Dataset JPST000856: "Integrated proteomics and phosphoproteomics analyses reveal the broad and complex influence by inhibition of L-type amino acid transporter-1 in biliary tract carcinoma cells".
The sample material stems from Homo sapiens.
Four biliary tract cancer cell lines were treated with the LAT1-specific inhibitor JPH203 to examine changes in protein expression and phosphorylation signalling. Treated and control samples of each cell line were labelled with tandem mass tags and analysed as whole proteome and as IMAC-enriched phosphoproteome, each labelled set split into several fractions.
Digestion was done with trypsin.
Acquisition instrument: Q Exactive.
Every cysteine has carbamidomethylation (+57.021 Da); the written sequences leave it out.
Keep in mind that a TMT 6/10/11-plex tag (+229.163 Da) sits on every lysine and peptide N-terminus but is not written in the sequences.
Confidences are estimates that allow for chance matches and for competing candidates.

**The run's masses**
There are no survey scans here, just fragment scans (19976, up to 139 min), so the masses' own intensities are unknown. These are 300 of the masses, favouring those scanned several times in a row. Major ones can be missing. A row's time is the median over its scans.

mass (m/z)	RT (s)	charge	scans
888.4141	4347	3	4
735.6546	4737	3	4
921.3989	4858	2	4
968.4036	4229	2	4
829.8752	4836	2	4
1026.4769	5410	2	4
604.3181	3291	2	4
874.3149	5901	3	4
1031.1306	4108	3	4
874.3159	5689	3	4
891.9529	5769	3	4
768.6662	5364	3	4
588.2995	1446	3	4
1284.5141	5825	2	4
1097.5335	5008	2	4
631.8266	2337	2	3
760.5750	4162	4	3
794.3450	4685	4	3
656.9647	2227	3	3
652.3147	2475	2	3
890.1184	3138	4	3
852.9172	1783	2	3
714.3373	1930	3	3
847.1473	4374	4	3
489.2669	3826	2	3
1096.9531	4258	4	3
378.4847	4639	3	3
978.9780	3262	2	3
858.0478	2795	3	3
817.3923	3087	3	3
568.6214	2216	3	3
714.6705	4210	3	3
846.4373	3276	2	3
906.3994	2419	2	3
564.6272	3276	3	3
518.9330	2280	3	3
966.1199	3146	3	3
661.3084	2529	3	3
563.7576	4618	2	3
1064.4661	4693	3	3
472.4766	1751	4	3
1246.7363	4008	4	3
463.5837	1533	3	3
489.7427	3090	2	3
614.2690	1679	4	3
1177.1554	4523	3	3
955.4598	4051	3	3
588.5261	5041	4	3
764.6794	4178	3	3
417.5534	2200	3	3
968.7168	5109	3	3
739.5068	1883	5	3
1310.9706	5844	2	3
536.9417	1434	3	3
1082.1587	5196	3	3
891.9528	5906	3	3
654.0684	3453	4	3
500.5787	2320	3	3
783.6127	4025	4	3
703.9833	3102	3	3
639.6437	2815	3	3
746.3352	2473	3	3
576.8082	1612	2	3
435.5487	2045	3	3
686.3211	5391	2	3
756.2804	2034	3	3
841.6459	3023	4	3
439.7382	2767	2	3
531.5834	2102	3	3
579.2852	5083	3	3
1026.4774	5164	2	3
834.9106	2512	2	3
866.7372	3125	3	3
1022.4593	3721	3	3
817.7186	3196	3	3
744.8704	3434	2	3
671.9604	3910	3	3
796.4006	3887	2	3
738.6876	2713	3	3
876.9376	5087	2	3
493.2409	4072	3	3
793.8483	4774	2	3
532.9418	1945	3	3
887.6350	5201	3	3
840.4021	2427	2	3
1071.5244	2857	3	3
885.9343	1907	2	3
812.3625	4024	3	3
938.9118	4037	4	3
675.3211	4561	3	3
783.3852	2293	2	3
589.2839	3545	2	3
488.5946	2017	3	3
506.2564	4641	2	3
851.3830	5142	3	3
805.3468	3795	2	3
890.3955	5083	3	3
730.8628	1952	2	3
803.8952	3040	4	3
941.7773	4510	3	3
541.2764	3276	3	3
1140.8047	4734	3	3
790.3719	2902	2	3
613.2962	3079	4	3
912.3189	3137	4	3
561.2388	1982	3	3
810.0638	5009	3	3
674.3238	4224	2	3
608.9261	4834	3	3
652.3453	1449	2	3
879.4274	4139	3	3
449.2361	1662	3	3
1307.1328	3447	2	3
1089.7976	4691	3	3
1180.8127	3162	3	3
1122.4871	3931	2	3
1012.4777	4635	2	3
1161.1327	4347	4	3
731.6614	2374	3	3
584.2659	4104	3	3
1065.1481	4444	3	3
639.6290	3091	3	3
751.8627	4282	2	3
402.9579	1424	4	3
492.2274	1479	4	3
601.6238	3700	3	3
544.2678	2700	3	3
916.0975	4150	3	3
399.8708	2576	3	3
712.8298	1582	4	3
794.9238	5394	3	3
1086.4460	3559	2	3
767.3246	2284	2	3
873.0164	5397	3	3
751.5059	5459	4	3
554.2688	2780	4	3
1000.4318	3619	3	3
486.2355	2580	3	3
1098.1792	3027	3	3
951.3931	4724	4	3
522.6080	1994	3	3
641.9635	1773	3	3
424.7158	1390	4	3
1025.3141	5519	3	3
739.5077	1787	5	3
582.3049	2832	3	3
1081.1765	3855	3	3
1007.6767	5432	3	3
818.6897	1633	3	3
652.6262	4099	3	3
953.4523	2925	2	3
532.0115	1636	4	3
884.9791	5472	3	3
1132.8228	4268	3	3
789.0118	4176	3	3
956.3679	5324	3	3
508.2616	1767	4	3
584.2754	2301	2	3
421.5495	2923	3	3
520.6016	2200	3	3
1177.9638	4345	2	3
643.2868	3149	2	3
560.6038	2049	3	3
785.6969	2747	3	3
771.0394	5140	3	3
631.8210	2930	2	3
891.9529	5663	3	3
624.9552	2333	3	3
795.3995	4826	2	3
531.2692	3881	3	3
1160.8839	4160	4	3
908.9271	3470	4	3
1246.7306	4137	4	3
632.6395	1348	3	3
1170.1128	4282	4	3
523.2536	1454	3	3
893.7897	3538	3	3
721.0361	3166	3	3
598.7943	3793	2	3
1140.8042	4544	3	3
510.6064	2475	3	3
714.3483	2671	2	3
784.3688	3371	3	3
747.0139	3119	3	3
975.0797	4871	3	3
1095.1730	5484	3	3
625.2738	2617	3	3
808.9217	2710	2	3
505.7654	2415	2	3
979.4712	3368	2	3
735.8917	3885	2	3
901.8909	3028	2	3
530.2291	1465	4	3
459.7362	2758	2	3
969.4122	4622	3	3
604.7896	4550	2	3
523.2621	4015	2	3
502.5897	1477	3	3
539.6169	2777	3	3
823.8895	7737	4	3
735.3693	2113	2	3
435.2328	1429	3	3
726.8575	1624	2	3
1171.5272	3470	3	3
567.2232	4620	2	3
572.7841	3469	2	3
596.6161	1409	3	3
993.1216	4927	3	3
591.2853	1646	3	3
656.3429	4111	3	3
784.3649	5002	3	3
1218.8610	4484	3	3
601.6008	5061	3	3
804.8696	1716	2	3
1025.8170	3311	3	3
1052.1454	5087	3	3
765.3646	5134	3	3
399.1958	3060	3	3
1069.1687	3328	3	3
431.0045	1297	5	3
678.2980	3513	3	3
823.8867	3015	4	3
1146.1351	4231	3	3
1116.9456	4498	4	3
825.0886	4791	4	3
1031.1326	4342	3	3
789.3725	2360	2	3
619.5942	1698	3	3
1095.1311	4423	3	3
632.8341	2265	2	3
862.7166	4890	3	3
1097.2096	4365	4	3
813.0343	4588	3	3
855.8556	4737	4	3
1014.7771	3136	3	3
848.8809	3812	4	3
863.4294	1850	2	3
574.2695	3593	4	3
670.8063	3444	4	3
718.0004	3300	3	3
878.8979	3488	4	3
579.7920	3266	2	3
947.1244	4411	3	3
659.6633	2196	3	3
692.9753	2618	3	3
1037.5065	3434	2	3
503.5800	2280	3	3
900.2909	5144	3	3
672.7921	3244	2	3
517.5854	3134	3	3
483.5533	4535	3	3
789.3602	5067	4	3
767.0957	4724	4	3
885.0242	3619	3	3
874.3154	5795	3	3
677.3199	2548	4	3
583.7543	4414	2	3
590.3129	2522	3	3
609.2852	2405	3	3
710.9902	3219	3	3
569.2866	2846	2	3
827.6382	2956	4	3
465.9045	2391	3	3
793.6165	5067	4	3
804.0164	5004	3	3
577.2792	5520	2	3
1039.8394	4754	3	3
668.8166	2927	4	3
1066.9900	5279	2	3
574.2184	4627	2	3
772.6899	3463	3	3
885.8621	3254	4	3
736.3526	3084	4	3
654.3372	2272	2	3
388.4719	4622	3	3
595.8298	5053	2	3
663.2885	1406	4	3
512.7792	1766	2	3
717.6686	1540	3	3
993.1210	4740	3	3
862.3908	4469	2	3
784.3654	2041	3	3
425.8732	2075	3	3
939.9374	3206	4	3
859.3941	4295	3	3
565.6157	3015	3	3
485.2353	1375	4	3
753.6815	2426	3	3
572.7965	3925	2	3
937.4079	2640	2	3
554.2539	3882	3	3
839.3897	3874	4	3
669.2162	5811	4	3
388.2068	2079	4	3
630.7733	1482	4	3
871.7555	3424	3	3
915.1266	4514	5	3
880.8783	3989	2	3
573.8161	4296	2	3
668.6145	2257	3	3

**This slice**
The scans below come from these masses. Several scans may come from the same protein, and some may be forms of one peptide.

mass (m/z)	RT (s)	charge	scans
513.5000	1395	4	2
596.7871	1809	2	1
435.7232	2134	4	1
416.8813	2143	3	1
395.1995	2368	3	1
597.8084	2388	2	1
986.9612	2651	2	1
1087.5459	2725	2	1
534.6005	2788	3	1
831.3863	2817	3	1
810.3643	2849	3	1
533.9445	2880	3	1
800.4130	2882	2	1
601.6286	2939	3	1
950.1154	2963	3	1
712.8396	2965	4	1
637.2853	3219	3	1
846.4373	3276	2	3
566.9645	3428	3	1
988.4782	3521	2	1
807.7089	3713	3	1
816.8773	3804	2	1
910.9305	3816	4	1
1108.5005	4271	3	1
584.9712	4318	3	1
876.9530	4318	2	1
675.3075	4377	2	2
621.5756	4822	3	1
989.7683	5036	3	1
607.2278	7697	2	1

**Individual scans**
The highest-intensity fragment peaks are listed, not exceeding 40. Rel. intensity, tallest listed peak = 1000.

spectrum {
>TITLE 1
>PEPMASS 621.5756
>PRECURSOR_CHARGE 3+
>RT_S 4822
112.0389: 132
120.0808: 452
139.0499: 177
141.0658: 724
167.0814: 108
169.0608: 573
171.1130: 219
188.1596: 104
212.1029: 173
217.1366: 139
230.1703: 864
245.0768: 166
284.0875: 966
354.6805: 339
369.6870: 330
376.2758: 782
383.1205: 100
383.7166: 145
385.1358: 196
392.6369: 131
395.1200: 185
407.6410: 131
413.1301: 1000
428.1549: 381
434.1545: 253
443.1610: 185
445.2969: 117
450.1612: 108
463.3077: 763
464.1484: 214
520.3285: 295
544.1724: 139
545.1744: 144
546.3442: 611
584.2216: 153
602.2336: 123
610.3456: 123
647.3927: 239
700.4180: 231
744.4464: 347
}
Top hit: unidentified

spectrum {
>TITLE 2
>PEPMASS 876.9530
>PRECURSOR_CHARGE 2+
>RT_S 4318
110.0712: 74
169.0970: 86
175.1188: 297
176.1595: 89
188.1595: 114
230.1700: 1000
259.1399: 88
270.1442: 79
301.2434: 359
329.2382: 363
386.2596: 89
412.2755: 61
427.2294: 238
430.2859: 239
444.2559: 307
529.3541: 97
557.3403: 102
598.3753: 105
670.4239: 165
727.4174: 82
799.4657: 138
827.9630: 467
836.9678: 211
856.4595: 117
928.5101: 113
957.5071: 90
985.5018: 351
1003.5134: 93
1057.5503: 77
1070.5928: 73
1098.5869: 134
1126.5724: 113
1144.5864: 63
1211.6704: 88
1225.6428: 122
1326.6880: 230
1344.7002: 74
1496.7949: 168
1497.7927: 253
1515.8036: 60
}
Top hit: VTVS[+79.9663]EEEILPATR, probability 0.99
From: Beta/gamma crystallin domain-containing protein 1 (CRYBG1, Q9Y4K1)
Fragment matches:
- 169.0970: internal PA
- 175.1188: y1
- 230.1700: whole tag
- 259.1399: y2-NH3
- 270.1442: internal PAT
- 301.2434: a1
- 329.2382: b1
- 412.2755: b2-H2O
- 427.2294: y4-NH3
- 430.2859: b2
- 444.2559: y4
- 529.3541: b3
- 557.3403: y5
- 598.3753: b4-H3PO4
- 670.4239: y6
- 727.4174: b5-H3PO4
- 799.4657: y7
- 827.9630: precursor-H3PO4++
- 856.4595: b6-H3PO4
- 928.5101: y8
- 985.5018: b7-H3PO4
- 1057.5503: y9
- 1098.5869: b8-H3PO4
- 1126.5724: y10-H3PO4
- 1211.6704: b9-H3PO4
- 1225.6428: y11-H3PO4
- 1326.6880: y12-H3PO4

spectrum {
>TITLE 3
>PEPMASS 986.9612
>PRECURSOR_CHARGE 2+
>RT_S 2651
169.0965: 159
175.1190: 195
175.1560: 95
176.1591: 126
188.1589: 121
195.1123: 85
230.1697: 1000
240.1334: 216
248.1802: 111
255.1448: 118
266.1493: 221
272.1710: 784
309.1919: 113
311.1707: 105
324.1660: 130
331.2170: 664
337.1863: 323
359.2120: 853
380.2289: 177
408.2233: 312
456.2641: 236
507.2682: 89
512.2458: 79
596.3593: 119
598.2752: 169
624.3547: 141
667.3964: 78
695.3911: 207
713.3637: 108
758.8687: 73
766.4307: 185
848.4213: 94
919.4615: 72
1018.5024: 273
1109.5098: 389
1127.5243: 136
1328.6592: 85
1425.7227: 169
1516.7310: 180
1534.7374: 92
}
Top hit: EPPAAAPSAGGAAPCS[+79.9663]PR, probability 0.98
From: Ankyrin repeat domain-containing protein SOWAHB (SOWAHB, A6NEL2)
Fragment matches:
- 169.0965: internal PA
- 175.1190: y1
- 195.1123: internal PP
- 230.1697: whole tag
- 240.1334: internal PAA
- 255.1448: y2-NH3
- 266.1493: internal PPA
- 272.1710: y2
- 311.1707: internal PAAA
- 331.2170: a1
- 337.1863: internal PPAA
- 359.2120: b1
- 408.2233: internal PPAAA
- 456.2641: b2
- 596.3593: a4
- 598.2752: y5-H3PO4
- 624.3547: b4
- 667.3964: a5
- 695.3911: b5
- 758.8687: y17-H3PO4++
- 766.4307: b6
- 1109.5098: y12-H3PO4
- 1516.7310: b15-H2O
- 1534.7374: b15

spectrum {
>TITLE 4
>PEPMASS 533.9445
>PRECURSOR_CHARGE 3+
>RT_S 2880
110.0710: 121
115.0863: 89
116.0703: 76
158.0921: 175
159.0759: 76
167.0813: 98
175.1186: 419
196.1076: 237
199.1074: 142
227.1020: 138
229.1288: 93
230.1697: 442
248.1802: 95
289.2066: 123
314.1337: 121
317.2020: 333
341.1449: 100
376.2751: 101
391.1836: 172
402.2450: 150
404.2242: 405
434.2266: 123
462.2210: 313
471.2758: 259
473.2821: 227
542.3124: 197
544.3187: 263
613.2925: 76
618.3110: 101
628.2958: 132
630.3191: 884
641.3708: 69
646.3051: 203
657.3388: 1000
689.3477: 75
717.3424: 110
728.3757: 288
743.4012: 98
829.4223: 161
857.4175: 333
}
Top hit: SPGADAELPESAAR, probability 0.99
From: Beta/gamma crystallin domain-containing protein 1 (CRYBG1, Q9Y4K1)
Fragment matches:
- 158.0921: y1-NH3
- 159.0759: internal SA
- 175.1186: y1
- 199.1074: internal PE-CO
- 227.1020: internal PE
- 229.1288: y2-NH3
- 230.1697: whole tag
- 289.2066: a1
- 314.1337: internal PES
- 317.2020: b1
- 341.1449: internal PGAD
- 404.2242: y4
- 471.2758: b3
- 542.3124: b4
- 613.2925: y6-NH3
- 630.3191: y6
- 657.3388: b5
- 728.3757: b6
- 743.4012: y7
- 829.4223: a7
- 857.4175: b7

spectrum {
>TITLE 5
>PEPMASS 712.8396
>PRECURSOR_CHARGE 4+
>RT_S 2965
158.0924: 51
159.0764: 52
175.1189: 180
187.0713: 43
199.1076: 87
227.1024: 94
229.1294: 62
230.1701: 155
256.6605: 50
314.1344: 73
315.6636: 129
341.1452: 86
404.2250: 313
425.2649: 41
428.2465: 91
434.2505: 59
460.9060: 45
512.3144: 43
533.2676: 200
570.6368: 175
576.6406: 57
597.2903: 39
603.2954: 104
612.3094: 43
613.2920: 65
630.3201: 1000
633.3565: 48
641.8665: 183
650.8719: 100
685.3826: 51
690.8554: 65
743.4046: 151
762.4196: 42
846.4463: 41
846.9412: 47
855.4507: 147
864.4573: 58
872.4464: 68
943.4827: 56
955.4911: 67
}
Compared with scan 4, the neutral mass is about 1248.52 Da heavier. The peaks in common include scan 4's y1, y4, y6 and y7.
Top hit: RGS[+79.9663]QKSTDS[+79.9663]PGADAELPESAAR, probability 0.55; RGS[+79.9663]QKS[+79.9663]TDSPGADAELPESAAR, probability 0.15; RGS[+79.9663]QKST[+79.9663]DSPGADAELPESAAR, probability 0.10
From: Beta/gamma crystallin domain-containing protein 1 (CRYBG1, Q9Y4K1), if the peptide is right
Fragment matches under the best match:
- 158.0924: y1-NH3
- 159.0764: internal SA
- 175.1189: y1
- 187.0713: internal AD
- 199.1076: internal PE-CO
- 227.1024: internal PE
- 229.1294: y2-NH3
- 230.1701: whole tag
- 256.6605: b3-H3PO4++
- 314.1344: internal PES
- 315.6636: y6++
- 341.1452: internal PGAD
- 404.2250: y4
- 512.3144: b3-H3PO4
- 533.2676: y5
- 612.3094: y6-H2O
- 613.2920: y6-NH3
- 630.3201: y6
- 650.8719: b8-H3PO4++
- 690.8554: b8-H2O++
- 743.4046: y7
- 872.4464: y8
- 943.4827: y9

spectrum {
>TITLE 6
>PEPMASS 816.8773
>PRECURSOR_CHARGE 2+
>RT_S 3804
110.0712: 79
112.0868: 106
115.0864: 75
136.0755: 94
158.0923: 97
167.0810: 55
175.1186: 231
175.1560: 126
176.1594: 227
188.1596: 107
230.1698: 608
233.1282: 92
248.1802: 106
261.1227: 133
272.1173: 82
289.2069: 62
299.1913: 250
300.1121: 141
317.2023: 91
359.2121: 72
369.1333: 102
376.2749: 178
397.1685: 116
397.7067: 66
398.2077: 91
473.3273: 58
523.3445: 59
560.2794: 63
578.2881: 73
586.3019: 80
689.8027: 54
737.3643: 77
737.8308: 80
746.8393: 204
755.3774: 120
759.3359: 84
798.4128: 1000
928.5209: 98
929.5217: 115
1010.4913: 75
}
Top hit: S[+79.9663]PEPDPYLSYR, probability 0.90
From: Dual specificity protein kinase CLK3 (CLK3, P49761)
Fragment matches:
- 112.0868: imm. R-NH3
- 136.0755: imm. Y
- 158.0923: y1-NH3
- 175.1186: y1
- 230.1698: whole tag
- 397.1685: b1
- 737.3643: b5-H3PO4
- 798.4128: y6
- 1010.4913: y8

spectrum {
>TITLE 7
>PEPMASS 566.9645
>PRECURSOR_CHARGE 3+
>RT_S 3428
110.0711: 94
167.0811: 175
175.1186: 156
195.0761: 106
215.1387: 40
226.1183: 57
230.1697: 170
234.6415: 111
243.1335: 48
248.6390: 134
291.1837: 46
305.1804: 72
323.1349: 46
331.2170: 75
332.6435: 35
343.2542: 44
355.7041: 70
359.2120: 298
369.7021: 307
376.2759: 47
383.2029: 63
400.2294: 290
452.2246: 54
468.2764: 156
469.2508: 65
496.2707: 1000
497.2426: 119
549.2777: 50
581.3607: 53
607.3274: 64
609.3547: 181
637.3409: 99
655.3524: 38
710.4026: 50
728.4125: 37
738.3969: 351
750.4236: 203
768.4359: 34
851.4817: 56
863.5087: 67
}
Top hit: EHIEIIAPS[+79.9663]PQR, probability 0.99
From: Eukaryotic translation initiation factor 2-alpha kinase 3 (EIF2AK3, Q9NZJ5)
Fragment matches:
- 110.0711: imm. H
- 175.1186: y1
- 215.1387: internal IE-CO
- 226.1183: internal PQ
- 230.1697: whole tag
- 243.1335: internal IE
- 248.6390: b2++
- 305.1804: b3++
- 331.2170: a1
- 332.6435: y5++
- 359.2120: b1
- 369.7021: b4++
- 383.2029: y3-NH3
- 400.2294: y3
- 468.2764: a2
- 469.2508: y4-H3PO4
- 496.2707: b2
- 581.3607: a3
- 609.3547: b3
- 637.3409: y6-H3PO4
- 710.4026: a4
- 738.3969: b4
- 750.4236: y7-H3PO4
- 851.4817: b5
- 863.5087: y8-H3PO4

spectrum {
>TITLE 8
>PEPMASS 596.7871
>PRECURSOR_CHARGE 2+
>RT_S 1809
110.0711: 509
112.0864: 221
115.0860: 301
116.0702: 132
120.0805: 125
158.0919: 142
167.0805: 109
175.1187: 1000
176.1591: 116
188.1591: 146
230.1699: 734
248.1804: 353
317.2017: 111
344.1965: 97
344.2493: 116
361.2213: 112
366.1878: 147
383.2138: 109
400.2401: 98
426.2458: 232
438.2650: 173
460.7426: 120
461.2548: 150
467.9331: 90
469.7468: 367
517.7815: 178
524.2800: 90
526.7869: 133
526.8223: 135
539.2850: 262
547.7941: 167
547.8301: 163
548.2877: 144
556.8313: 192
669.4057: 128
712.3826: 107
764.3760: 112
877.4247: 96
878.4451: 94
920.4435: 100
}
Top hit: SGSSFS[+79.9663]RR, probability 0.95; SGSS[+79.9663]FSRR, probability 0.05
From: Phosphatidylinositol 4-phosphate 5-kinase type-1 alpha (PIP5K1A, Q99755)
Fragment matches under the best match:
- 112.0864: imm. R-NH3
- 120.0805: imm. F
- 158.0919: y1-NH3
- 175.1187: y1
- 230.1699: whole tag
- 317.2017: b1
- 400.2401: y3-H3PO4
- 460.7426: b7-H3PO4++
- 461.2548: b3
- 547.7941: precursor-H3PO4++
- 548.2877: b4
- 764.3760: b6-H3PO4

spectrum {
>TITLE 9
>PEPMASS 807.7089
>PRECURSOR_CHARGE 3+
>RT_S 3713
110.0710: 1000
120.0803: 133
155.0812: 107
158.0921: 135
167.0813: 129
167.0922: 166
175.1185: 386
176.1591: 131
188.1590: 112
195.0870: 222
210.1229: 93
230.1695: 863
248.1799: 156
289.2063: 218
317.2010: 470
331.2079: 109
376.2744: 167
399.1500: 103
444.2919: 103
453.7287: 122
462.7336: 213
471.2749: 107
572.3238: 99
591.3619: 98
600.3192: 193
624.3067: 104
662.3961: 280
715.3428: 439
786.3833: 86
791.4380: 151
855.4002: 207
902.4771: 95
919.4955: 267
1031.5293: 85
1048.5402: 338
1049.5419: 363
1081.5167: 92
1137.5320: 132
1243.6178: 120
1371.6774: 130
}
Top hit: SPGEDAS[+79.9663]PGAGHEQEAFLGVR picked at isotope +1, probability 0.99
From: Beta/gamma crystallin domain-containing protein 1 (CRYBG1, Q9Y4K1)
Fragment matches:
- 110.0710: imm. H
- 120.0803: imm. F
- 155.0812: internal PG
- 158.0921: y1-NH3
- 167.0922: internal GH-CO
- 175.1185: y1
- 195.0870: internal GH
- 230.1695: whole tag
- 289.2063: a1
- 317.2010: b1
- 331.2079: y3
- 399.1500: internal PGED
- 444.2919: y4
- 471.2749: b3
- 572.3238: a4
- 591.3619: y5
- 600.3192: b4
- 662.3961: y6
- 715.3428: b5
- 786.3833: b6
- 791.4380: y7
- 855.4002: b7-H3PO4
- 902.4771: y8-NH3
- 919.4955: y8
- 1048.5402: y9
- 1049.5419: y9 13C
- 1137.5320: b11-H3PO4

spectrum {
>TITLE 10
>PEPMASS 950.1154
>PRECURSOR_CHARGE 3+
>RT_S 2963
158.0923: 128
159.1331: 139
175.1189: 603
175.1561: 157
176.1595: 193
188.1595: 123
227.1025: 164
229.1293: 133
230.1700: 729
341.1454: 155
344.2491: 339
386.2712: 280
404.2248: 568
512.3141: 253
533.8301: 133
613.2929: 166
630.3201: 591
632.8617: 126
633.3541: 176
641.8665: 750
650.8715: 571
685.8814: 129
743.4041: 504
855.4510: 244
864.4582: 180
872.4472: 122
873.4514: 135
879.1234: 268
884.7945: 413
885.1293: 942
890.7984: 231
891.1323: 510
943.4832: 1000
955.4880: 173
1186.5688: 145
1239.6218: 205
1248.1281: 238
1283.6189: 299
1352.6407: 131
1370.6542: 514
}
Compared with scan 4, this peptide measures about 1248.51 Da heavier. Shared peaks include that scan's y1, y4, y6 and y7.
Top hit: RGS[+79.9663]QKSTDS[+79.9663]PGADAELPESAAR, probability 0.65; RGSQKS[+79.9663]TDS[+79.9663]PGADAELPESAAR, probability 0.20; RGSQKST[+79.9663]DS[+79.9663]PGADAELPESAAR, probability 0.15
From: Beta/gamma crystallin domain-containing protein 1 (CRYBG1, Q9Y4K1)
Fragment matches under the best match:
- 158.0923: y1-NH3
- 175.1189: y1
- 227.1025: internal PE
- 229.1293: y2-NH3
- 230.1700: whole tag
- 341.1454: internal PGAD
- 386.2712: b1
- 404.2248: y4
- 512.3141: b3-H3PO4
- 613.2929: y6-NH3
- 630.3201: y6
- 650.8715: b8-H3PO4++
- 743.4041: y7
- 872.4472: y8
- 873.4514: y8 13C
- 943.4832: y9
- 1186.5688: y12
- 1283.6189: y13
- 1352.6407: y14-H3PO4

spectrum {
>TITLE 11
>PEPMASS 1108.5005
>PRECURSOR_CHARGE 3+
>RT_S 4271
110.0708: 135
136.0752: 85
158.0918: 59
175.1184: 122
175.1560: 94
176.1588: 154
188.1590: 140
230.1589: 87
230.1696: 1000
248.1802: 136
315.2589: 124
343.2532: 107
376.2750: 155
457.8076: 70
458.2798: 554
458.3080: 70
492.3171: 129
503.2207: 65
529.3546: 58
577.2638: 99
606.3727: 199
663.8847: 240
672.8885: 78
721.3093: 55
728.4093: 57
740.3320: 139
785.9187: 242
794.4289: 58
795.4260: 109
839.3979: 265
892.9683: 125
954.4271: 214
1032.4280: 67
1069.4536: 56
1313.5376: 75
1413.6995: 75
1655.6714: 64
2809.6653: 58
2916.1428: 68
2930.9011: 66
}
Top hit: LDVKS[+79.9663]IDDEDVDENEDDVYGNSSGR, probability 0.99
From: Sorting nexin-29 (SNX29, Q8TEQ0) (or a close relative)
Fragment matches:
- 136.0752: imm. Y
- 158.0918: y1-NH3
- 175.1184: y1
- 230.1696: whole tag
- 315.2589: a1
- 343.2532: b1
- 457.8076: b4++
- 458.2798: b2
- 458.3080: b4++ 13C
- 492.3171: b5-H3PO4++
- 503.2207: y5-NH3
- 529.3546: a3
- 577.2638: y6
- 606.3727: b7-H3PO4++
- 663.8847: b8-H3PO4++
- 728.4093: b9-H3PO4++
- 740.3320: y7
- 785.9187: b10-H3PO4++
- 839.3979: y8
- 892.9683: b12-H3PO4++
- 954.4271: y9
- 1069.4536: y10
- 1655.6714: y15

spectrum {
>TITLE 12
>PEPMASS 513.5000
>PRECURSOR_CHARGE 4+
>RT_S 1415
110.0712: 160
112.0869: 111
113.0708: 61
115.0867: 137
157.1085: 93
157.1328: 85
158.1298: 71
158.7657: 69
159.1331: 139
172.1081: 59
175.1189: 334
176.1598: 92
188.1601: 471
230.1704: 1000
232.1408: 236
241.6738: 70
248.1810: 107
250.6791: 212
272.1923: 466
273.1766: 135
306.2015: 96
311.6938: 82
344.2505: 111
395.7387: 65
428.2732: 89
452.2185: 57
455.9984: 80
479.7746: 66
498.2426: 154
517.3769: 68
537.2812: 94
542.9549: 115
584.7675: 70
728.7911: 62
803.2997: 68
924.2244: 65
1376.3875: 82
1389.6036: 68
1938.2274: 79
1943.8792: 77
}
Top hit: unassigned

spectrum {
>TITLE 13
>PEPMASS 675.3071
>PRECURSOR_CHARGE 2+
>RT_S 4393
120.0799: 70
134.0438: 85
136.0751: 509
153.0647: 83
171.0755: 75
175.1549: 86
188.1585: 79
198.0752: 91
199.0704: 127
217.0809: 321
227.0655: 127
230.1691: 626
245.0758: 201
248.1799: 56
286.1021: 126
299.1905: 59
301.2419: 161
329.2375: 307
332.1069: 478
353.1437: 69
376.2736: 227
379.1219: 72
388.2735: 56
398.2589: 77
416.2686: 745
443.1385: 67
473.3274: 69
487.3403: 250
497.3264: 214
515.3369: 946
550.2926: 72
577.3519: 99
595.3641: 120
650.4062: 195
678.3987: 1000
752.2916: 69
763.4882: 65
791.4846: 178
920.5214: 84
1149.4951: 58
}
Top hit: VSVYLEDT[+79.9663]D, probability 0.99
From: Myelin protein zero-like protein 2 (MPZL2, O60487)
Fragment matches:
- 134.0438: y1
- 136.0751: imm. Y
- 217.0809: y2-H3PO4
- 227.0655: internal ED-H2O
- 230.1691: whole tag
- 245.0758: internal ED
- 301.2419: a1
- 329.2375: b1
- 332.1069: y3-H3PO4
- 388.2735: a2
- 398.2589: b2-H2O
- 416.2686: b2
- 487.3403: a3
- 497.3264: b3-H2O
- 515.3369: b3
- 650.4062: a4
- 678.3987: b4
- 763.4882: a5
- 791.4846: b5
- 920.5214: b6

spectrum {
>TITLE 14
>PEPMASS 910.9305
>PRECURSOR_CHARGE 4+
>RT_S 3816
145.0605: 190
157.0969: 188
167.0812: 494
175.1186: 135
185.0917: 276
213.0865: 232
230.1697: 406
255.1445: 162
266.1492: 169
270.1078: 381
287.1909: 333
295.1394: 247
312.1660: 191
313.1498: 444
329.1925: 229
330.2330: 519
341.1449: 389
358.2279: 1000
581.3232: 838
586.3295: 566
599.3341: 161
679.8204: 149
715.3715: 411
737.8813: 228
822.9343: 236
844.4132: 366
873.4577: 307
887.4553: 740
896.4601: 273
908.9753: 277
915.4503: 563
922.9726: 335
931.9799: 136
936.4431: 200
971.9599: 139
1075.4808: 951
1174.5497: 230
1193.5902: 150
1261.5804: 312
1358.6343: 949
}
Top hit: GAPGSPT[+79.9663]QERPAGGLGEAPN[+0.9840]GAPSVCAEEGSLGPR, probability 0.35; GAPGSPT[+79.9663]QERPAGGLGEAPNGAPSVCAEEGSLGPR picked at isotope +1, probability 0.35; GAPGS[+79.9663]PTQERPAGGLGEAPNGAPSVCAEEGSLGPR picked at isotope +1, probability 0.20
From: Beta/gamma crystallin domain-containing protein 1 (CRYBG1, Q9Y4K1)
Fragment matches under the best match:
- 145.0605: internal GS
- 157.0969: internal SP-CO
- 167.0812: internal SP-H2O
- 175.1186: y1
- 185.0917: internal SP
- 213.0865: internal PN[+0.9840]
- 230.1697: whole tag
- 255.1445: y2-NH3
- 270.1078: internal PN[+0.9840]G
- 287.1909: b1
- 312.1660: y3-NH3
- 313.1498: internal APGS
- 329.1925: y3
- 330.2330: a2
- 341.1449: internal APN[+0.9840]G
- 358.2279: b2
- 581.3232: b5-H2O
- 586.3295: y6
- 599.3341: b5
- 679.8204: y13++
- 715.3715: y7
- 737.8813: b14-H3PO4++
- 822.9343: b16-H3PO4++
- 844.4132: y8
- 887.4553: b17-H3PO4++
- 915.4503: y9
- 922.9726: b18-H3PO4++
- 936.4431: b17++
- 971.9599: b18++
- 1075.4808: y10
- 1174.5497: y11
- 1261.5804: y12
- 1358.6343: y13

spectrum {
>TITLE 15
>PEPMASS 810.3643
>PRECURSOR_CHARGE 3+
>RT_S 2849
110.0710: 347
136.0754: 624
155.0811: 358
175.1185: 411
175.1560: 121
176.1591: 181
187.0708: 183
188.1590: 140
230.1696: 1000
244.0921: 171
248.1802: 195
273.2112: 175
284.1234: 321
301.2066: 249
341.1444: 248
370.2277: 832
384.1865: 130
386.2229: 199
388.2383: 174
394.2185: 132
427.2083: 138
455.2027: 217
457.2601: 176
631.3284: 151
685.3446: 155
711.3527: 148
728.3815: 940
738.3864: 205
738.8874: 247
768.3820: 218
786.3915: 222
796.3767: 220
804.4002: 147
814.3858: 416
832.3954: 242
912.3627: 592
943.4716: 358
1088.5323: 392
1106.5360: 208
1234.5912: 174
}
Top hit: S[+79.9663]SAGGGGEPGEGAYSQPGYHVR, probability 0.55; SS[+79.9663]AGGGGEPGEGAYSQPGYHVR, probability 0.35
From: Ankyrin repeat domain-containing protein 26 (ANKRD26, Q9UPS8)
Fragment matches under the best match:
- 110.0710: imm. H
- 136.0754: imm. Y
- 155.0811: internal PG
- 175.1185: y1
- 187.0708: internal GE
- 230.1696: whole tag
- 244.0921: internal GGE
- 284.1234: internal GEP
- 341.1444: internal GGEP
- 386.2229: b2-H3PO4
- 394.2185: y3-NH3
- 455.2027: internal PGYH
- 457.2601: b3-H3PO4
- 631.3284: y5
- 685.3446: b7-H3PO4
- 711.3527: y6-NH3
- 728.3815: y6
- 814.3858: b8-H3PO4
- 912.3627: b8
- 943.4716: y8
- 1088.5323: y9-H2O
- 1106.5360: y9
- 1234.5912: y11

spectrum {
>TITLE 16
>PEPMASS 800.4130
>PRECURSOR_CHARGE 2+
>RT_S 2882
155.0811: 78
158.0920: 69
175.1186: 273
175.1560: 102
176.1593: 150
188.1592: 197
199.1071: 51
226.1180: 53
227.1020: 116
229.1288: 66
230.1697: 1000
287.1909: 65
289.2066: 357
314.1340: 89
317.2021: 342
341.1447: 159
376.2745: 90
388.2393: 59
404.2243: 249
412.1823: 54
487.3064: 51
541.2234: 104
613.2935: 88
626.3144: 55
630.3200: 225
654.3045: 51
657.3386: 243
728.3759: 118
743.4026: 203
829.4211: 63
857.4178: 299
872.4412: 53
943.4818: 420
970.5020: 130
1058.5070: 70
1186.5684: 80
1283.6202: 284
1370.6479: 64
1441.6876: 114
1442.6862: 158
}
The same neutral mass as scan 4, in a different charge state and at about the same time. Recurring here: scan 4's b1, b5, b6, b7, y1, y4, y6 and y7.
Top hit: SPGADAELPESAAR, probability 0.99
From: Beta/gamma crystallin domain-containing protein 1 (CRYBG1, Q9Y4K1)
Fragment matches:
- 155.0811: internal PG
- 158.0920: y1-NH3
- 175.1186: y1
- 199.1071: internal PE-CO
- 226.1180: internal PGA
- 227.1020: internal PE
- 229.1288: y2-NH3
- 230.1697: whole tag
- 289.2066: a1
- 314.1340: internal PES
- 317.2021: b1
- 341.1447: internal PGAD
- 404.2243: y4
- 412.1823: internal PGADA
- 541.2234: internal PGADAE
- 613.2935: y6-NH3
- 630.3200: y6
- 657.3386: b5
- 728.3759: b6
- 743.4026: y7
- 829.4211: a7
- 857.4178: b7
- 872.4412: y8
- 943.4818: y9
- 970.5020: b8
- 1058.5070: y10
- 1186.5684: y12
- 1283.6202: b11

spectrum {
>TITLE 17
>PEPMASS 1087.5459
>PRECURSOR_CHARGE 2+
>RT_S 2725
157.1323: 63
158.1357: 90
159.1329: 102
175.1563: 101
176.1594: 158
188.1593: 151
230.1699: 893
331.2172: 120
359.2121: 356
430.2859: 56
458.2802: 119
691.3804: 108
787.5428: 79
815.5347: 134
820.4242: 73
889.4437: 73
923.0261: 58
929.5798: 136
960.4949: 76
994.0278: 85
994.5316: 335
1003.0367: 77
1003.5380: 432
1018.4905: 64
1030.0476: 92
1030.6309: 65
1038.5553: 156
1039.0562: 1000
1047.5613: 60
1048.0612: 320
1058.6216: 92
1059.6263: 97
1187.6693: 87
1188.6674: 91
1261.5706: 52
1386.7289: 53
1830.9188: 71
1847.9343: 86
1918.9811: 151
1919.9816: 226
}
Top hit: EVKNEES[+79.9663]EKEDA, probability 0.99
From: Large ribosomal subunit protein uL1m (MRPL1, Q9BYD6)
Fragment matches:
- 230.1699: whole tag
- 331.2172: a1
- 359.2121: b1
- 430.2859: a2
- 458.2802: b2
- 691.3804: y4
- 787.5428: a3
- 815.5347: b3
- 820.4242: y5
- 889.4437: y6-H3PO4
- 929.5798: b4
- 994.0278: b11-H3PO4++
- 1018.4905: y7-H3PO4
- 1030.6309: a5
- 1038.5553: precursor-H3PO4++
- 1058.6216: b5
- 1059.6263: b5 13C
- 1187.6693: b6
- 1188.6674: b6 13C
- 1261.5706: y9-H3PO4

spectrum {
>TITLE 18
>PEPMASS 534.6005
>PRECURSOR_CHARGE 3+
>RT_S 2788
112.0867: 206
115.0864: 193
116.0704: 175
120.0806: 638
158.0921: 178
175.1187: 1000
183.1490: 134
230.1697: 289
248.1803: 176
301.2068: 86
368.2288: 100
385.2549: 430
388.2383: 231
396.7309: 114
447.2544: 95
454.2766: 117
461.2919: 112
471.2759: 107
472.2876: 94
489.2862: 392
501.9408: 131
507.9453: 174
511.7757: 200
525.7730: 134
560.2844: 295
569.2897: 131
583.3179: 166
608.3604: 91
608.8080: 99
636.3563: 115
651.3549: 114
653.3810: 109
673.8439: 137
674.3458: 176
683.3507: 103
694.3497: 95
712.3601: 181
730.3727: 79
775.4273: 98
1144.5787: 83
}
Top hit: not identified

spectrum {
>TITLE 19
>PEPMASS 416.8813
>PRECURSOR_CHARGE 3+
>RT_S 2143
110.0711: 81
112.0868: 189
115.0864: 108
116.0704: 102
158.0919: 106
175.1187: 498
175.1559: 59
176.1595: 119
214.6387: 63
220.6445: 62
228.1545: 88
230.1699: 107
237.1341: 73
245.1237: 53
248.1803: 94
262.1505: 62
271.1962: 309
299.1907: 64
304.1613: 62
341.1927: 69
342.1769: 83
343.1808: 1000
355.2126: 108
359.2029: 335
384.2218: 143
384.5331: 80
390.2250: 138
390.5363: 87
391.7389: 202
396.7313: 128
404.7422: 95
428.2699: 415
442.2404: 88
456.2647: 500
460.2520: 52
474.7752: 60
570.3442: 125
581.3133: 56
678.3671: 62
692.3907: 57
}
Top hit: T[+79.9663]PPRESPR, probability 0.90
From: Uncharacterized protein DKFZp434B061 (Q9UF83)
Fragment matches:
- 112.0868: imm. R-NH3
- 158.0919: y1-NH3
- 175.1187: y1
- 230.1699: whole tag
- 341.1927: y3-H2O
- 342.1769: y3-NH3
- 359.2029: y3
- 384.2218: precursor-H3PO4+++
- 396.7313: b5-H3PO4++

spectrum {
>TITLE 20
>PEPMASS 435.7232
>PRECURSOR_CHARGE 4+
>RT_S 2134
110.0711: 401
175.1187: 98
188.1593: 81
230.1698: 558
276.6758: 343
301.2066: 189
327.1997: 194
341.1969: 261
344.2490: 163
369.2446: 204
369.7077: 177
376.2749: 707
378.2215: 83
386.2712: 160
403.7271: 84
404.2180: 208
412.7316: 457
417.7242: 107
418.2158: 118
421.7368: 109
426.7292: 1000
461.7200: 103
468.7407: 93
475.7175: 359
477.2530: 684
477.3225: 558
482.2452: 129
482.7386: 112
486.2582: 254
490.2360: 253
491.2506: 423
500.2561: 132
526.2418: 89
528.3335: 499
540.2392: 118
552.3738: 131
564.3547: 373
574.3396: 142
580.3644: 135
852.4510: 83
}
Top hit: RPS[+79.9663]EGNEPSTK, probability 0.99
From: Transmembrane protein 237 (TMEM237, Q96Q45)
Fragment matches:
- 230.1698: whole tag
- 276.6758: b3-H3PO4++
- 341.1969: b4-H3PO4++
- 369.7077: b5-H3PO4++
- 376.2749: y1
- 386.2712: b1
- 426.7292: b6-H3PO4++
- 475.7175: b6++
- 477.3225: y2
- 491.2506: b7-H3PO4++
- 540.2392: b7++
- 564.3547: y3
- 852.4510: b6-H3PO4

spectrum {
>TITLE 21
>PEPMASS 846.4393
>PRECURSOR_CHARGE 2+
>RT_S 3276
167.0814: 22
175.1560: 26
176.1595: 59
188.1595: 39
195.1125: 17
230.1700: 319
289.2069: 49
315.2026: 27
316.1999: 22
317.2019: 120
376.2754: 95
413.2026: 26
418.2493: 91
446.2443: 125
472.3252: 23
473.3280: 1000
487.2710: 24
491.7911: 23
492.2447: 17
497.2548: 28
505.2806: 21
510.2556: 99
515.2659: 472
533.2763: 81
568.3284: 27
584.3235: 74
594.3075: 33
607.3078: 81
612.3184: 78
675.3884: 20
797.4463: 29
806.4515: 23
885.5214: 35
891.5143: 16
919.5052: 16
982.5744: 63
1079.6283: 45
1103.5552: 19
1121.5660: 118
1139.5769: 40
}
Top hit: SES[+79.9663]PPPLSDPK, probability 0.99
From: Bromodomain-containing protein 3 (BRD3, Q15059)
Fragment matches:
- 195.1125: internal PP
- 230.1700: whole tag
- 289.2069: a1
- 317.2019: b1
- 376.2754: y1
- 413.2026: internal PLSD
- 418.2493: a2
- 446.2443: b2
- 473.3280: y2
- 491.7911: y7++
- 510.2556: internal PPLSD
- 515.2659: b3-H3PO4
- 607.3078: internal PPPLSD
- 612.3184: b4-H3PO4
- 675.3884: y4
- 797.4463: precursor-H3PO4++
- 885.5214: y6
- 919.5052: b7-H3PO4
- 982.5744: y7
- 1079.6283: y8
- 1121.5660: b9-H3PO4

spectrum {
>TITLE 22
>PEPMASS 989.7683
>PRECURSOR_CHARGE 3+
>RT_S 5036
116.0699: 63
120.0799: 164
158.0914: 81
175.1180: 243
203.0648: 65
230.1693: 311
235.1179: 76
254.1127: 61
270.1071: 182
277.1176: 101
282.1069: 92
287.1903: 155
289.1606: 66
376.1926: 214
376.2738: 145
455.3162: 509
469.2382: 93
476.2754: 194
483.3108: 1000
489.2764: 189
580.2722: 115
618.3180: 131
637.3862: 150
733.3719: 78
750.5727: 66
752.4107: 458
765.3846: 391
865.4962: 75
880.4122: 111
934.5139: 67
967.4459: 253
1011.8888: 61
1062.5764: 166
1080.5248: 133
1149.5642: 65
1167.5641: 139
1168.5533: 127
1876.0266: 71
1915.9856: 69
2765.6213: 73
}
Top hit: GPVPGDLS[+79.9663]QTS[+79.9663]EDQSLSDFEISNR, probability 0.55; GPVPGDLS[+79.9663]QT[+79.9663]SEDQSLSDFEISNR, probability 0.25; GPVPGDLS[+79.9663]QTSEDQS[+79.9663]LSDFEISNR, probability 0.10; GPVPGDLSQT[+79.9663]S[+79.9663]EDQSLSDFEISNR, probability 0.05
From: Sorting nexin-29 (SNX29, Q8TEQ0)
Fragment matches under the best match:
- 120.0799: imm. F
- 158.0914: y1-NH3
- 175.1180: y1
- 203.0648: internal SD
- 230.1693: whole tag
- 270.1071: internal PGD
- 277.1176: internal FE
- 287.1903: b1
- 289.1606: y2
- 376.1926: y3
- 455.3162: a3
- 483.3108: b3
- 489.2764: y4
- 618.3180: y5
- 637.3862: b5
- 752.4107: b6
- 765.3846: y6
- 865.4962: b7
- 880.4122: y7
- 934.5139: b8-H3PO4
- 967.4459: y8
- 1062.5764: b9-H3PO4
- 1080.5248: y9
- 1167.5641: y10

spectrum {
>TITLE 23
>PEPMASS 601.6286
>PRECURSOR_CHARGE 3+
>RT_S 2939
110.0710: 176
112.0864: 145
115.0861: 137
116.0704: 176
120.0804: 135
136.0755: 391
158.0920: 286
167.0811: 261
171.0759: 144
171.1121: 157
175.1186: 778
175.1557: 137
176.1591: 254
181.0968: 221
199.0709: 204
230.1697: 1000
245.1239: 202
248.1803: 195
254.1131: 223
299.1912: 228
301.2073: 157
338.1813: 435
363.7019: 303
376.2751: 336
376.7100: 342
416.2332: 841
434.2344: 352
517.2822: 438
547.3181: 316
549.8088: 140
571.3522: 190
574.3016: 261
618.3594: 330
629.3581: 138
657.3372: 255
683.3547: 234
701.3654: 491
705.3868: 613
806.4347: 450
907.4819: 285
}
Top hit: ADTTT[+79.9663]PTTSAITASR, probability 0.75; ADTT[+79.9663]TPTTSAITASR, probability 0.25
From: Bromodomain-containing protein 3 (BRD3, Q15059)
Fragment matches under the best match:
- 112.0864: imm. R-NH3
- 158.0920: y1-NH3
- 175.1186: y1
- 230.1697: whole tag
- 245.1239: y2-NH3
- 301.2073: b1
- 416.2332: b2
- 434.2344: y4
- 517.2822: b3
- 547.3181: y5
- 618.3594: y6
- 701.3654: b5-H3PO4
- 705.3868: y7
- 806.4347: y8
- 907.4819: y9

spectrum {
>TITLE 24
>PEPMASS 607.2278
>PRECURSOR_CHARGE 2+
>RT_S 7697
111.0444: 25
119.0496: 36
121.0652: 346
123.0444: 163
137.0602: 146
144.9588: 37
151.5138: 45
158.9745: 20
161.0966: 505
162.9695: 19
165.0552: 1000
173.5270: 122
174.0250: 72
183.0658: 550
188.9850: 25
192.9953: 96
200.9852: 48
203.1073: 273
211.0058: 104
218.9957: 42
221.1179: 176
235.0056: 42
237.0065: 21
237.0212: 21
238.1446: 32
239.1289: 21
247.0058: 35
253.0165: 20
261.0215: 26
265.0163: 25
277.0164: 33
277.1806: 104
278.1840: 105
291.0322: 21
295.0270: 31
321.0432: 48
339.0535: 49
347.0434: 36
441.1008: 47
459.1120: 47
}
Top hit: unknown

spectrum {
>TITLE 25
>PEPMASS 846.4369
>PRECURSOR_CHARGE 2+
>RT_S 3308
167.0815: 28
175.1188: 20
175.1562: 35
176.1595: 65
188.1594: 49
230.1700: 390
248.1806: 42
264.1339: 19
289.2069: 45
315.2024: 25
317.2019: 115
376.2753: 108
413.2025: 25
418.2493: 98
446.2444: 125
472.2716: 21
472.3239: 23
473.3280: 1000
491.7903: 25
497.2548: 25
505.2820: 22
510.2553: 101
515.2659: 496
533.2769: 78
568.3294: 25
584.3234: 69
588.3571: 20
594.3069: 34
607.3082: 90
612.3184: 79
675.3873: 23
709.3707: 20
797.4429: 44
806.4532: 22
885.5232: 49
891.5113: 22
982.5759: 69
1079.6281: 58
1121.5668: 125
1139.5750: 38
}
The same precursor as scan 21. Recurring here: that scan's b2, y1, y2, y4, y6, y7, y7++ and y8.
Top hit: SES[+79.9663]PPPLSDPK, probability 0.99
From: Bromodomain-containing protein 3 (BRD3, Q15059)
Fragment matches:
- 230.1700: whole tag
- 289.2069: a1
- 317.2019: b1
- 376.2753: y1
- 413.2025: internal PLSD
- 418.2493: a2
- 446.2444: b2
- 473.3280: y2
- 491.7903: y7++
- 510.2553: internal PPLSD
- 515.2659: b3-H3PO4
- 588.3571: y3
- 607.3082: internal PPPLSD
- 612.3184: b4-H3PO4
- 675.3873: y4
- 709.3707: b5-H3PO4
- 797.4429: precursor-H3PO4++
- 885.5232: y6
- 982.5759: y7
- 1079.6281: y8
- 1121.5668: b9-H3PO4

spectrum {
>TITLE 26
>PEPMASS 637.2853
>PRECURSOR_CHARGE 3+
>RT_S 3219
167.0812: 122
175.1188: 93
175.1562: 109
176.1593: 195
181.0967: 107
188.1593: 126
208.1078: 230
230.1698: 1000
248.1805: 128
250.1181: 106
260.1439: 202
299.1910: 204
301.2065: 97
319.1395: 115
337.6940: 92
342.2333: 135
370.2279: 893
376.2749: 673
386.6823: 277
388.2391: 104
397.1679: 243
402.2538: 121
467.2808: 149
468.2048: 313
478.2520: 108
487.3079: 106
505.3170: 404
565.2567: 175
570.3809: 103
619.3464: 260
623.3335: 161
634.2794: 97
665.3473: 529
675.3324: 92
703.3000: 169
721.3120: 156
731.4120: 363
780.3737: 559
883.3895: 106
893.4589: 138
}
Top hit: S[+79.9663]APSS[+79.9663]PTLDCEK, probability 0.65; S[+79.9663]APS[+79.9663]SPTLDCEK, probability 0.35
From: Nuclear distribution protein nudE-like 1 (NDEL1, Q9GZM8)
Fragment matches under the best match:
- 230.1698: whole tag
- 370.2279: b2-H3PO4
- 376.2749: y1
- 397.1679: b1
- 467.2808: b3-H3PO4
- 468.2048: b2
- 487.3079: y2-H2O
- 505.3170: y2
- 565.2567: b3
- 634.2794: b4-H2O
- 665.3473: y3
- 721.3120: b5-H3PO4
- 780.3737: y4
- 893.4589: y5

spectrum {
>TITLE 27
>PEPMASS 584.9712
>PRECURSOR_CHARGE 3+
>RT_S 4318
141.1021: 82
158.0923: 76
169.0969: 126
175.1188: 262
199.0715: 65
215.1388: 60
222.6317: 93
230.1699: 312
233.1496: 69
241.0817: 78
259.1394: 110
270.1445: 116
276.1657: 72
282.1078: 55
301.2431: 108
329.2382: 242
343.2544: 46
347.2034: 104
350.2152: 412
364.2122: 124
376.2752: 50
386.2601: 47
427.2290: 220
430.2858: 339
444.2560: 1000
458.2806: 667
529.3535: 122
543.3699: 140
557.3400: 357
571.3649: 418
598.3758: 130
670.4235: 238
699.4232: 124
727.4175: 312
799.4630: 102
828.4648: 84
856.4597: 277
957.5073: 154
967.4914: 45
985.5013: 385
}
Same neutral mass as scan 2, at another charge and at about the same time. Shared peaks include scan 2's b1, b2, b3, y1, y4, y5, y6 and y7.
Top hit: VTVS[+79.9663]EEEILPATR, probability 0.99
From: Beta/gamma crystallin domain-containing protein 1 (CRYBG1, Q9Y4K1)
Fragment matches:
- 141.1021: internal PA-CO
- 158.0923: y1-NH3
- 169.0969: internal PA
- 175.1188: y1
- 222.6317: y4++
- 230.1699: whole tag
- 259.1394: y2-NH3
- 270.1445: internal PAT
- 276.1657: y2
- 301.2431: a1
- 329.2382: b1
- 347.2034: y3
- 427.2290: y4-NH3
- 430.2858: b2
- 444.2560: y4
- 529.3535: b3
- 557.3400: y5
- 598.3758: b4-H3PO4
- 670.4235: y6
- 727.4175: b5-H3PO4
- 799.4630: y7
- 856.4597: b6-H3PO4
- 985.5013: b7-H3PO4

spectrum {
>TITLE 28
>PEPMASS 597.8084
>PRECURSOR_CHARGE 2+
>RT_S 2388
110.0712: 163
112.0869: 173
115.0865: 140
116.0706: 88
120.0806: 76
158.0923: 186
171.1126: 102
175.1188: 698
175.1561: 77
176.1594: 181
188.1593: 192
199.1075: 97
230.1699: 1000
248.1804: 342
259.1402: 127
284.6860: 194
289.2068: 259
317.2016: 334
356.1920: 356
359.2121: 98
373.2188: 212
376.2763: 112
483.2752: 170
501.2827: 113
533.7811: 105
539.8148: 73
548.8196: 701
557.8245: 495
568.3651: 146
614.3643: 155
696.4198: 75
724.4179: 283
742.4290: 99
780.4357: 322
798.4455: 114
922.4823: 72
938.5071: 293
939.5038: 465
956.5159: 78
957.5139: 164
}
Top hit: SPS[+79.9663]LQPTR, probability 0.85; S[+79.9663]PSLQPTR, probability 0.15
From: Isoform 5 of Actin-binding LIM protein 1 (ABLIM1, O14639-5) (or a close relative)
Fragment matches under the best match:
- 112.0869: imm. R-NH3
- 158.0923: y1-NH3
- 171.1126: internal PT-CO
- 175.1188: y1
- 199.1075: internal PT
- 230.1699: whole tag
- 259.1402: y2-NH3
- 289.2068: a1
- 317.2016: b1
- 356.1920: y3-NH3
- 373.2188: y3
- 483.2752: b3-H3PO4
- 501.2827: y4
- 548.8196: precursor-H3PO4++
- 614.3643: y5
- 724.4179: b5-H3PO4
- 780.4357: y7-H3PO4

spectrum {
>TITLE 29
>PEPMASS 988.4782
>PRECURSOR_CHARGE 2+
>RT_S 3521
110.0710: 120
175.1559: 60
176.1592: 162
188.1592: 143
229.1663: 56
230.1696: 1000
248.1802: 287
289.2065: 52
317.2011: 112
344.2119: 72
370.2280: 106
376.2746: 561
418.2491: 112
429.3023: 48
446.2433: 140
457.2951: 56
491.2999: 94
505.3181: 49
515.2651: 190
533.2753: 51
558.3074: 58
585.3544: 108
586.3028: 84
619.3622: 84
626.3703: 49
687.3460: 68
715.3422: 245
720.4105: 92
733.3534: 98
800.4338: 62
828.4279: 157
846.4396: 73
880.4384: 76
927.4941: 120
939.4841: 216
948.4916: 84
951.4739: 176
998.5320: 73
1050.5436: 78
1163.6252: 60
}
Top hit: SES[+79.9663]AELVACTQDK, probability 0.99
From: Transcription factor HIVEP2 (HIVEP2, P31629)
Fragment matches:
- 230.1696: whole tag
- 289.2065: a1
- 317.2011: b1
- 376.2746: y1
- 418.2491: a2
- 446.2433: b2
- 491.2999: y2
- 515.2651: b3-H3PO4
- 586.3028: b4-H3PO4
- 619.3622: y3
- 715.3422: b5-H3PO4
- 720.4105: y4
- 828.4279: b6-H3PO4
- 880.4384: y5
- 927.4941: b7-H3PO4
- 939.4841: precursor-H3PO4++
- 951.4739: y6
- 998.5320: b8-H3PO4
- 1050.5436: y7
- 1163.6252: y8

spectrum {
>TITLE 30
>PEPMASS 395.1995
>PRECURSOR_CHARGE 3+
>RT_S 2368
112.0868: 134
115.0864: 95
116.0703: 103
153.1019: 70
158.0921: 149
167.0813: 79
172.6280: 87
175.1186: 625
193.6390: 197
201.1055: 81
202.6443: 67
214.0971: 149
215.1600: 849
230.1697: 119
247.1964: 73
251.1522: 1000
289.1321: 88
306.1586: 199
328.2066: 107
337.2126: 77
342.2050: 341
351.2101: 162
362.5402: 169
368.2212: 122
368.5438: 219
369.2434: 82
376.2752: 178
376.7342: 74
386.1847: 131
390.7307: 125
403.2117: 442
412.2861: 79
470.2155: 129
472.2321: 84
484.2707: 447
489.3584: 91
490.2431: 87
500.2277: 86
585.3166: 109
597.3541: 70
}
Top hit: RDLS[+79.9663]PMR, probability 0.98
From: Transcription factor HIVEP2 (HIVEP2, P31629)
Fragment matches:
- 112.0868: imm. R-NH3
- 158.0921: y1-NH3
- 175.1186: y1
- 193.6390: b1++
- 230.1697: whole tag
- 251.1522: b2++
- 289.1321: y2-NH3
- 306.1586: y2
- 342.2050: b4-H3PO4++
- 362.5402: precursor-H3PO4+++
- 386.1847: y3-NH3
- 390.7307: b5-H3PO4++
- 403.2117: y3
- 472.2321: y4-H3PO4
- 484.2707: b2-NH3
- 585.3166: y5-H3PO4
- 597.3541: b3-NH3

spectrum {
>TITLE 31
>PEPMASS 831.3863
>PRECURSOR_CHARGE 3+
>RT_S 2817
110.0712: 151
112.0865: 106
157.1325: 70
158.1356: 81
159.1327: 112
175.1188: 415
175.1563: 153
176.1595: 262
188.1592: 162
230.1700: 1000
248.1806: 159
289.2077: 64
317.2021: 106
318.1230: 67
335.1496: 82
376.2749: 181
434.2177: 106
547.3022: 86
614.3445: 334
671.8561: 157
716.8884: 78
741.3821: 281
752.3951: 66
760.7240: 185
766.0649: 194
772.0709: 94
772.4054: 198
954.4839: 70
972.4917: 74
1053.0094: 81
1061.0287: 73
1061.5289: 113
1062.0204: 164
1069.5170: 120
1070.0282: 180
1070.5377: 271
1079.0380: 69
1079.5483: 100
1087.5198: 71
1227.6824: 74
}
Top hit: SS[+79.9663]RS[+79.9663]VEDDKEGHLVCR, probability 0.90
From: Dual specificity protein kinase CLK3 (CLK3, P49761)
Fragment matches:
- 110.0712: imm. H
- 112.0865: imm. R-NH3
- 175.1188: y1
- 230.1700: whole tag
- 289.2077: a1
- 317.2021: b1
- 318.1230: y2-NH3
- 335.1496: y2
- 434.2177: y3
- 547.3022: y4
- 614.3445: y8++
- 671.8561: y9++
- 741.3821: y6
- 1227.6824: y8

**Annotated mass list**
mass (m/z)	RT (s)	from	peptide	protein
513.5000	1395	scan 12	unknown	-
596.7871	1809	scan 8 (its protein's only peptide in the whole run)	SGSSFS[+79.9663]RR (site uncertain)	PIP5K1A (rests on one peptide)
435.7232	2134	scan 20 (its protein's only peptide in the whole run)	RPS[+79.9663]EGNEPSTK	TMEM237 (rests on one peptide)
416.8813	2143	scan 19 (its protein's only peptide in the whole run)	T[+79.9663]PPRESPR	Uncharacterized protein DKFZp434B061 (Q9UF83) (rests on one peptide)
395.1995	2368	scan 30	RDLS[+79.9663]PMR	HIVEP2
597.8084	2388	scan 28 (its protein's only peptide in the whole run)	SPS[+79.9663]LQPTR (site uncertain)	ABLIM1 (or a close relative) (rests on one peptide)
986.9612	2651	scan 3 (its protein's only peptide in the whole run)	EPPAAAPSAGGAAPCS[+79.9663]PR	SOWAHB (rests on one peptide)
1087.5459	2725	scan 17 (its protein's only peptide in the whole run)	EVKNEES[+79.9663]EKEDA	MRPL1 (rests on one peptide)
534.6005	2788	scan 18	unknown	-
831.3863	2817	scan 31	SS[+79.9663]RS[+79.9663]VEDDKEGHLVCR	CLK3
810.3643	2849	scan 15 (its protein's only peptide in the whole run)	S[+79.9663]SAGGGGEPGEGAYSQPGYHVR (site uncertain)	ANKRD26 (rests on one peptide)
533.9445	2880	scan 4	SPGADAELPESAAR	CRYBG1
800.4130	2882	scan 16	SPGADAELPESAAR	CRYBG1
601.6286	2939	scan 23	ADTTT[+79.9663]PTTSAITASR (site uncertain)	BRD3
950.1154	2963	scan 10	RGS[+79.9663]QKSTDS[+79.9663]PGADAELPESAAR (site uncertain)	CRYBG1
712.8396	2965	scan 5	RGS[+79.9663]QKSTDS[+79.9663]PGADAELPESAAR (uncertain)	CRYBG1, if the peptide is right
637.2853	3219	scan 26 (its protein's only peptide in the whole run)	S[+79.9663]APSS[+79.9663]PTLDCEK (site uncertain)	NDEL1 (rests on one peptide)
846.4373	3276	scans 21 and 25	SES[+79.9663]PPPLSDPK	BRD3
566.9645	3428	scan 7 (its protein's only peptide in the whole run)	EHIEIIAPS[+79.9663]PQR	EIF2AK3 (rests on one peptide)
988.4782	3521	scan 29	SES[+79.9663]AELVACTQDK	HIVEP2
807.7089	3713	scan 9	SPGEDAS[+79.9663]PGAGHEQEAFLGVR picked at isotope +1	CRYBG1
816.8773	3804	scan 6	S[+79.9663]PEPDPYLSYR	CLK3
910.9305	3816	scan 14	GAPGSPT[+79.9663]QERPAGGLGEAPN[+0.9840]GAPSVCAEEGSLGPR (modification uncertain)	CRYBG1
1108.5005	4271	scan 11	LDVKS[+79.9663]IDDEDVDENEDDVYGNSSGR	SNX29 (or a close relative)
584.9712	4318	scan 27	VTVS[+79.9663]EEEILPATR	CRYBG1
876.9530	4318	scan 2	VTVS[+79.9663]EEEILPATR	CRYBG1
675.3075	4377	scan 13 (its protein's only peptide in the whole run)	VSVYLEDT[+79.9663]D	MPZL2 (rests on one peptide)
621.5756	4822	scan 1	unknown	-
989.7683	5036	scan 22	GPVPGDLS[+79.9663]QTS[+79.9663]EDQSLSDFEISNR (site uncertain)	SNX29
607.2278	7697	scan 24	unknown	-

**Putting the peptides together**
- Scans 2, 4, 9, 10, 14, 16 and 27: 5 peptides of Beta/gamma crystallin domain-containing protein 1 (CRYBG1, Q9Y4K1). These scans cover residues 274-329, 422-443 and 753-765 of its 2131 residues. Scan 5 may belong here too.
- Scans 6 and 31: 2 peptides of Dual specificity protein kinase CLK3 (CLK3, P49761). These scans cover residues 9-19 and 132-147 of its 490 residues.
- Scans 11 and 22: 2 peptides of Sorting nexin-29 (SNX29, Q8TEQ0). These scans cover residues 340-364 and 632-655 of its 813 residues. 1 of the peptides could also come from a close relative.
- Scans 21, 23 and 25: 2 peptides of Bromodomain-containing protein 3 (BRD3, Q15059). These scans cover residues 246-271 of its 726 residues.
- Scans 29 and 30: 2 peptides of Transcription factor HIVEP2 (HIVEP2, P31629). These scans cover residues 817-829 and 2080-2086 of its 2446 residues.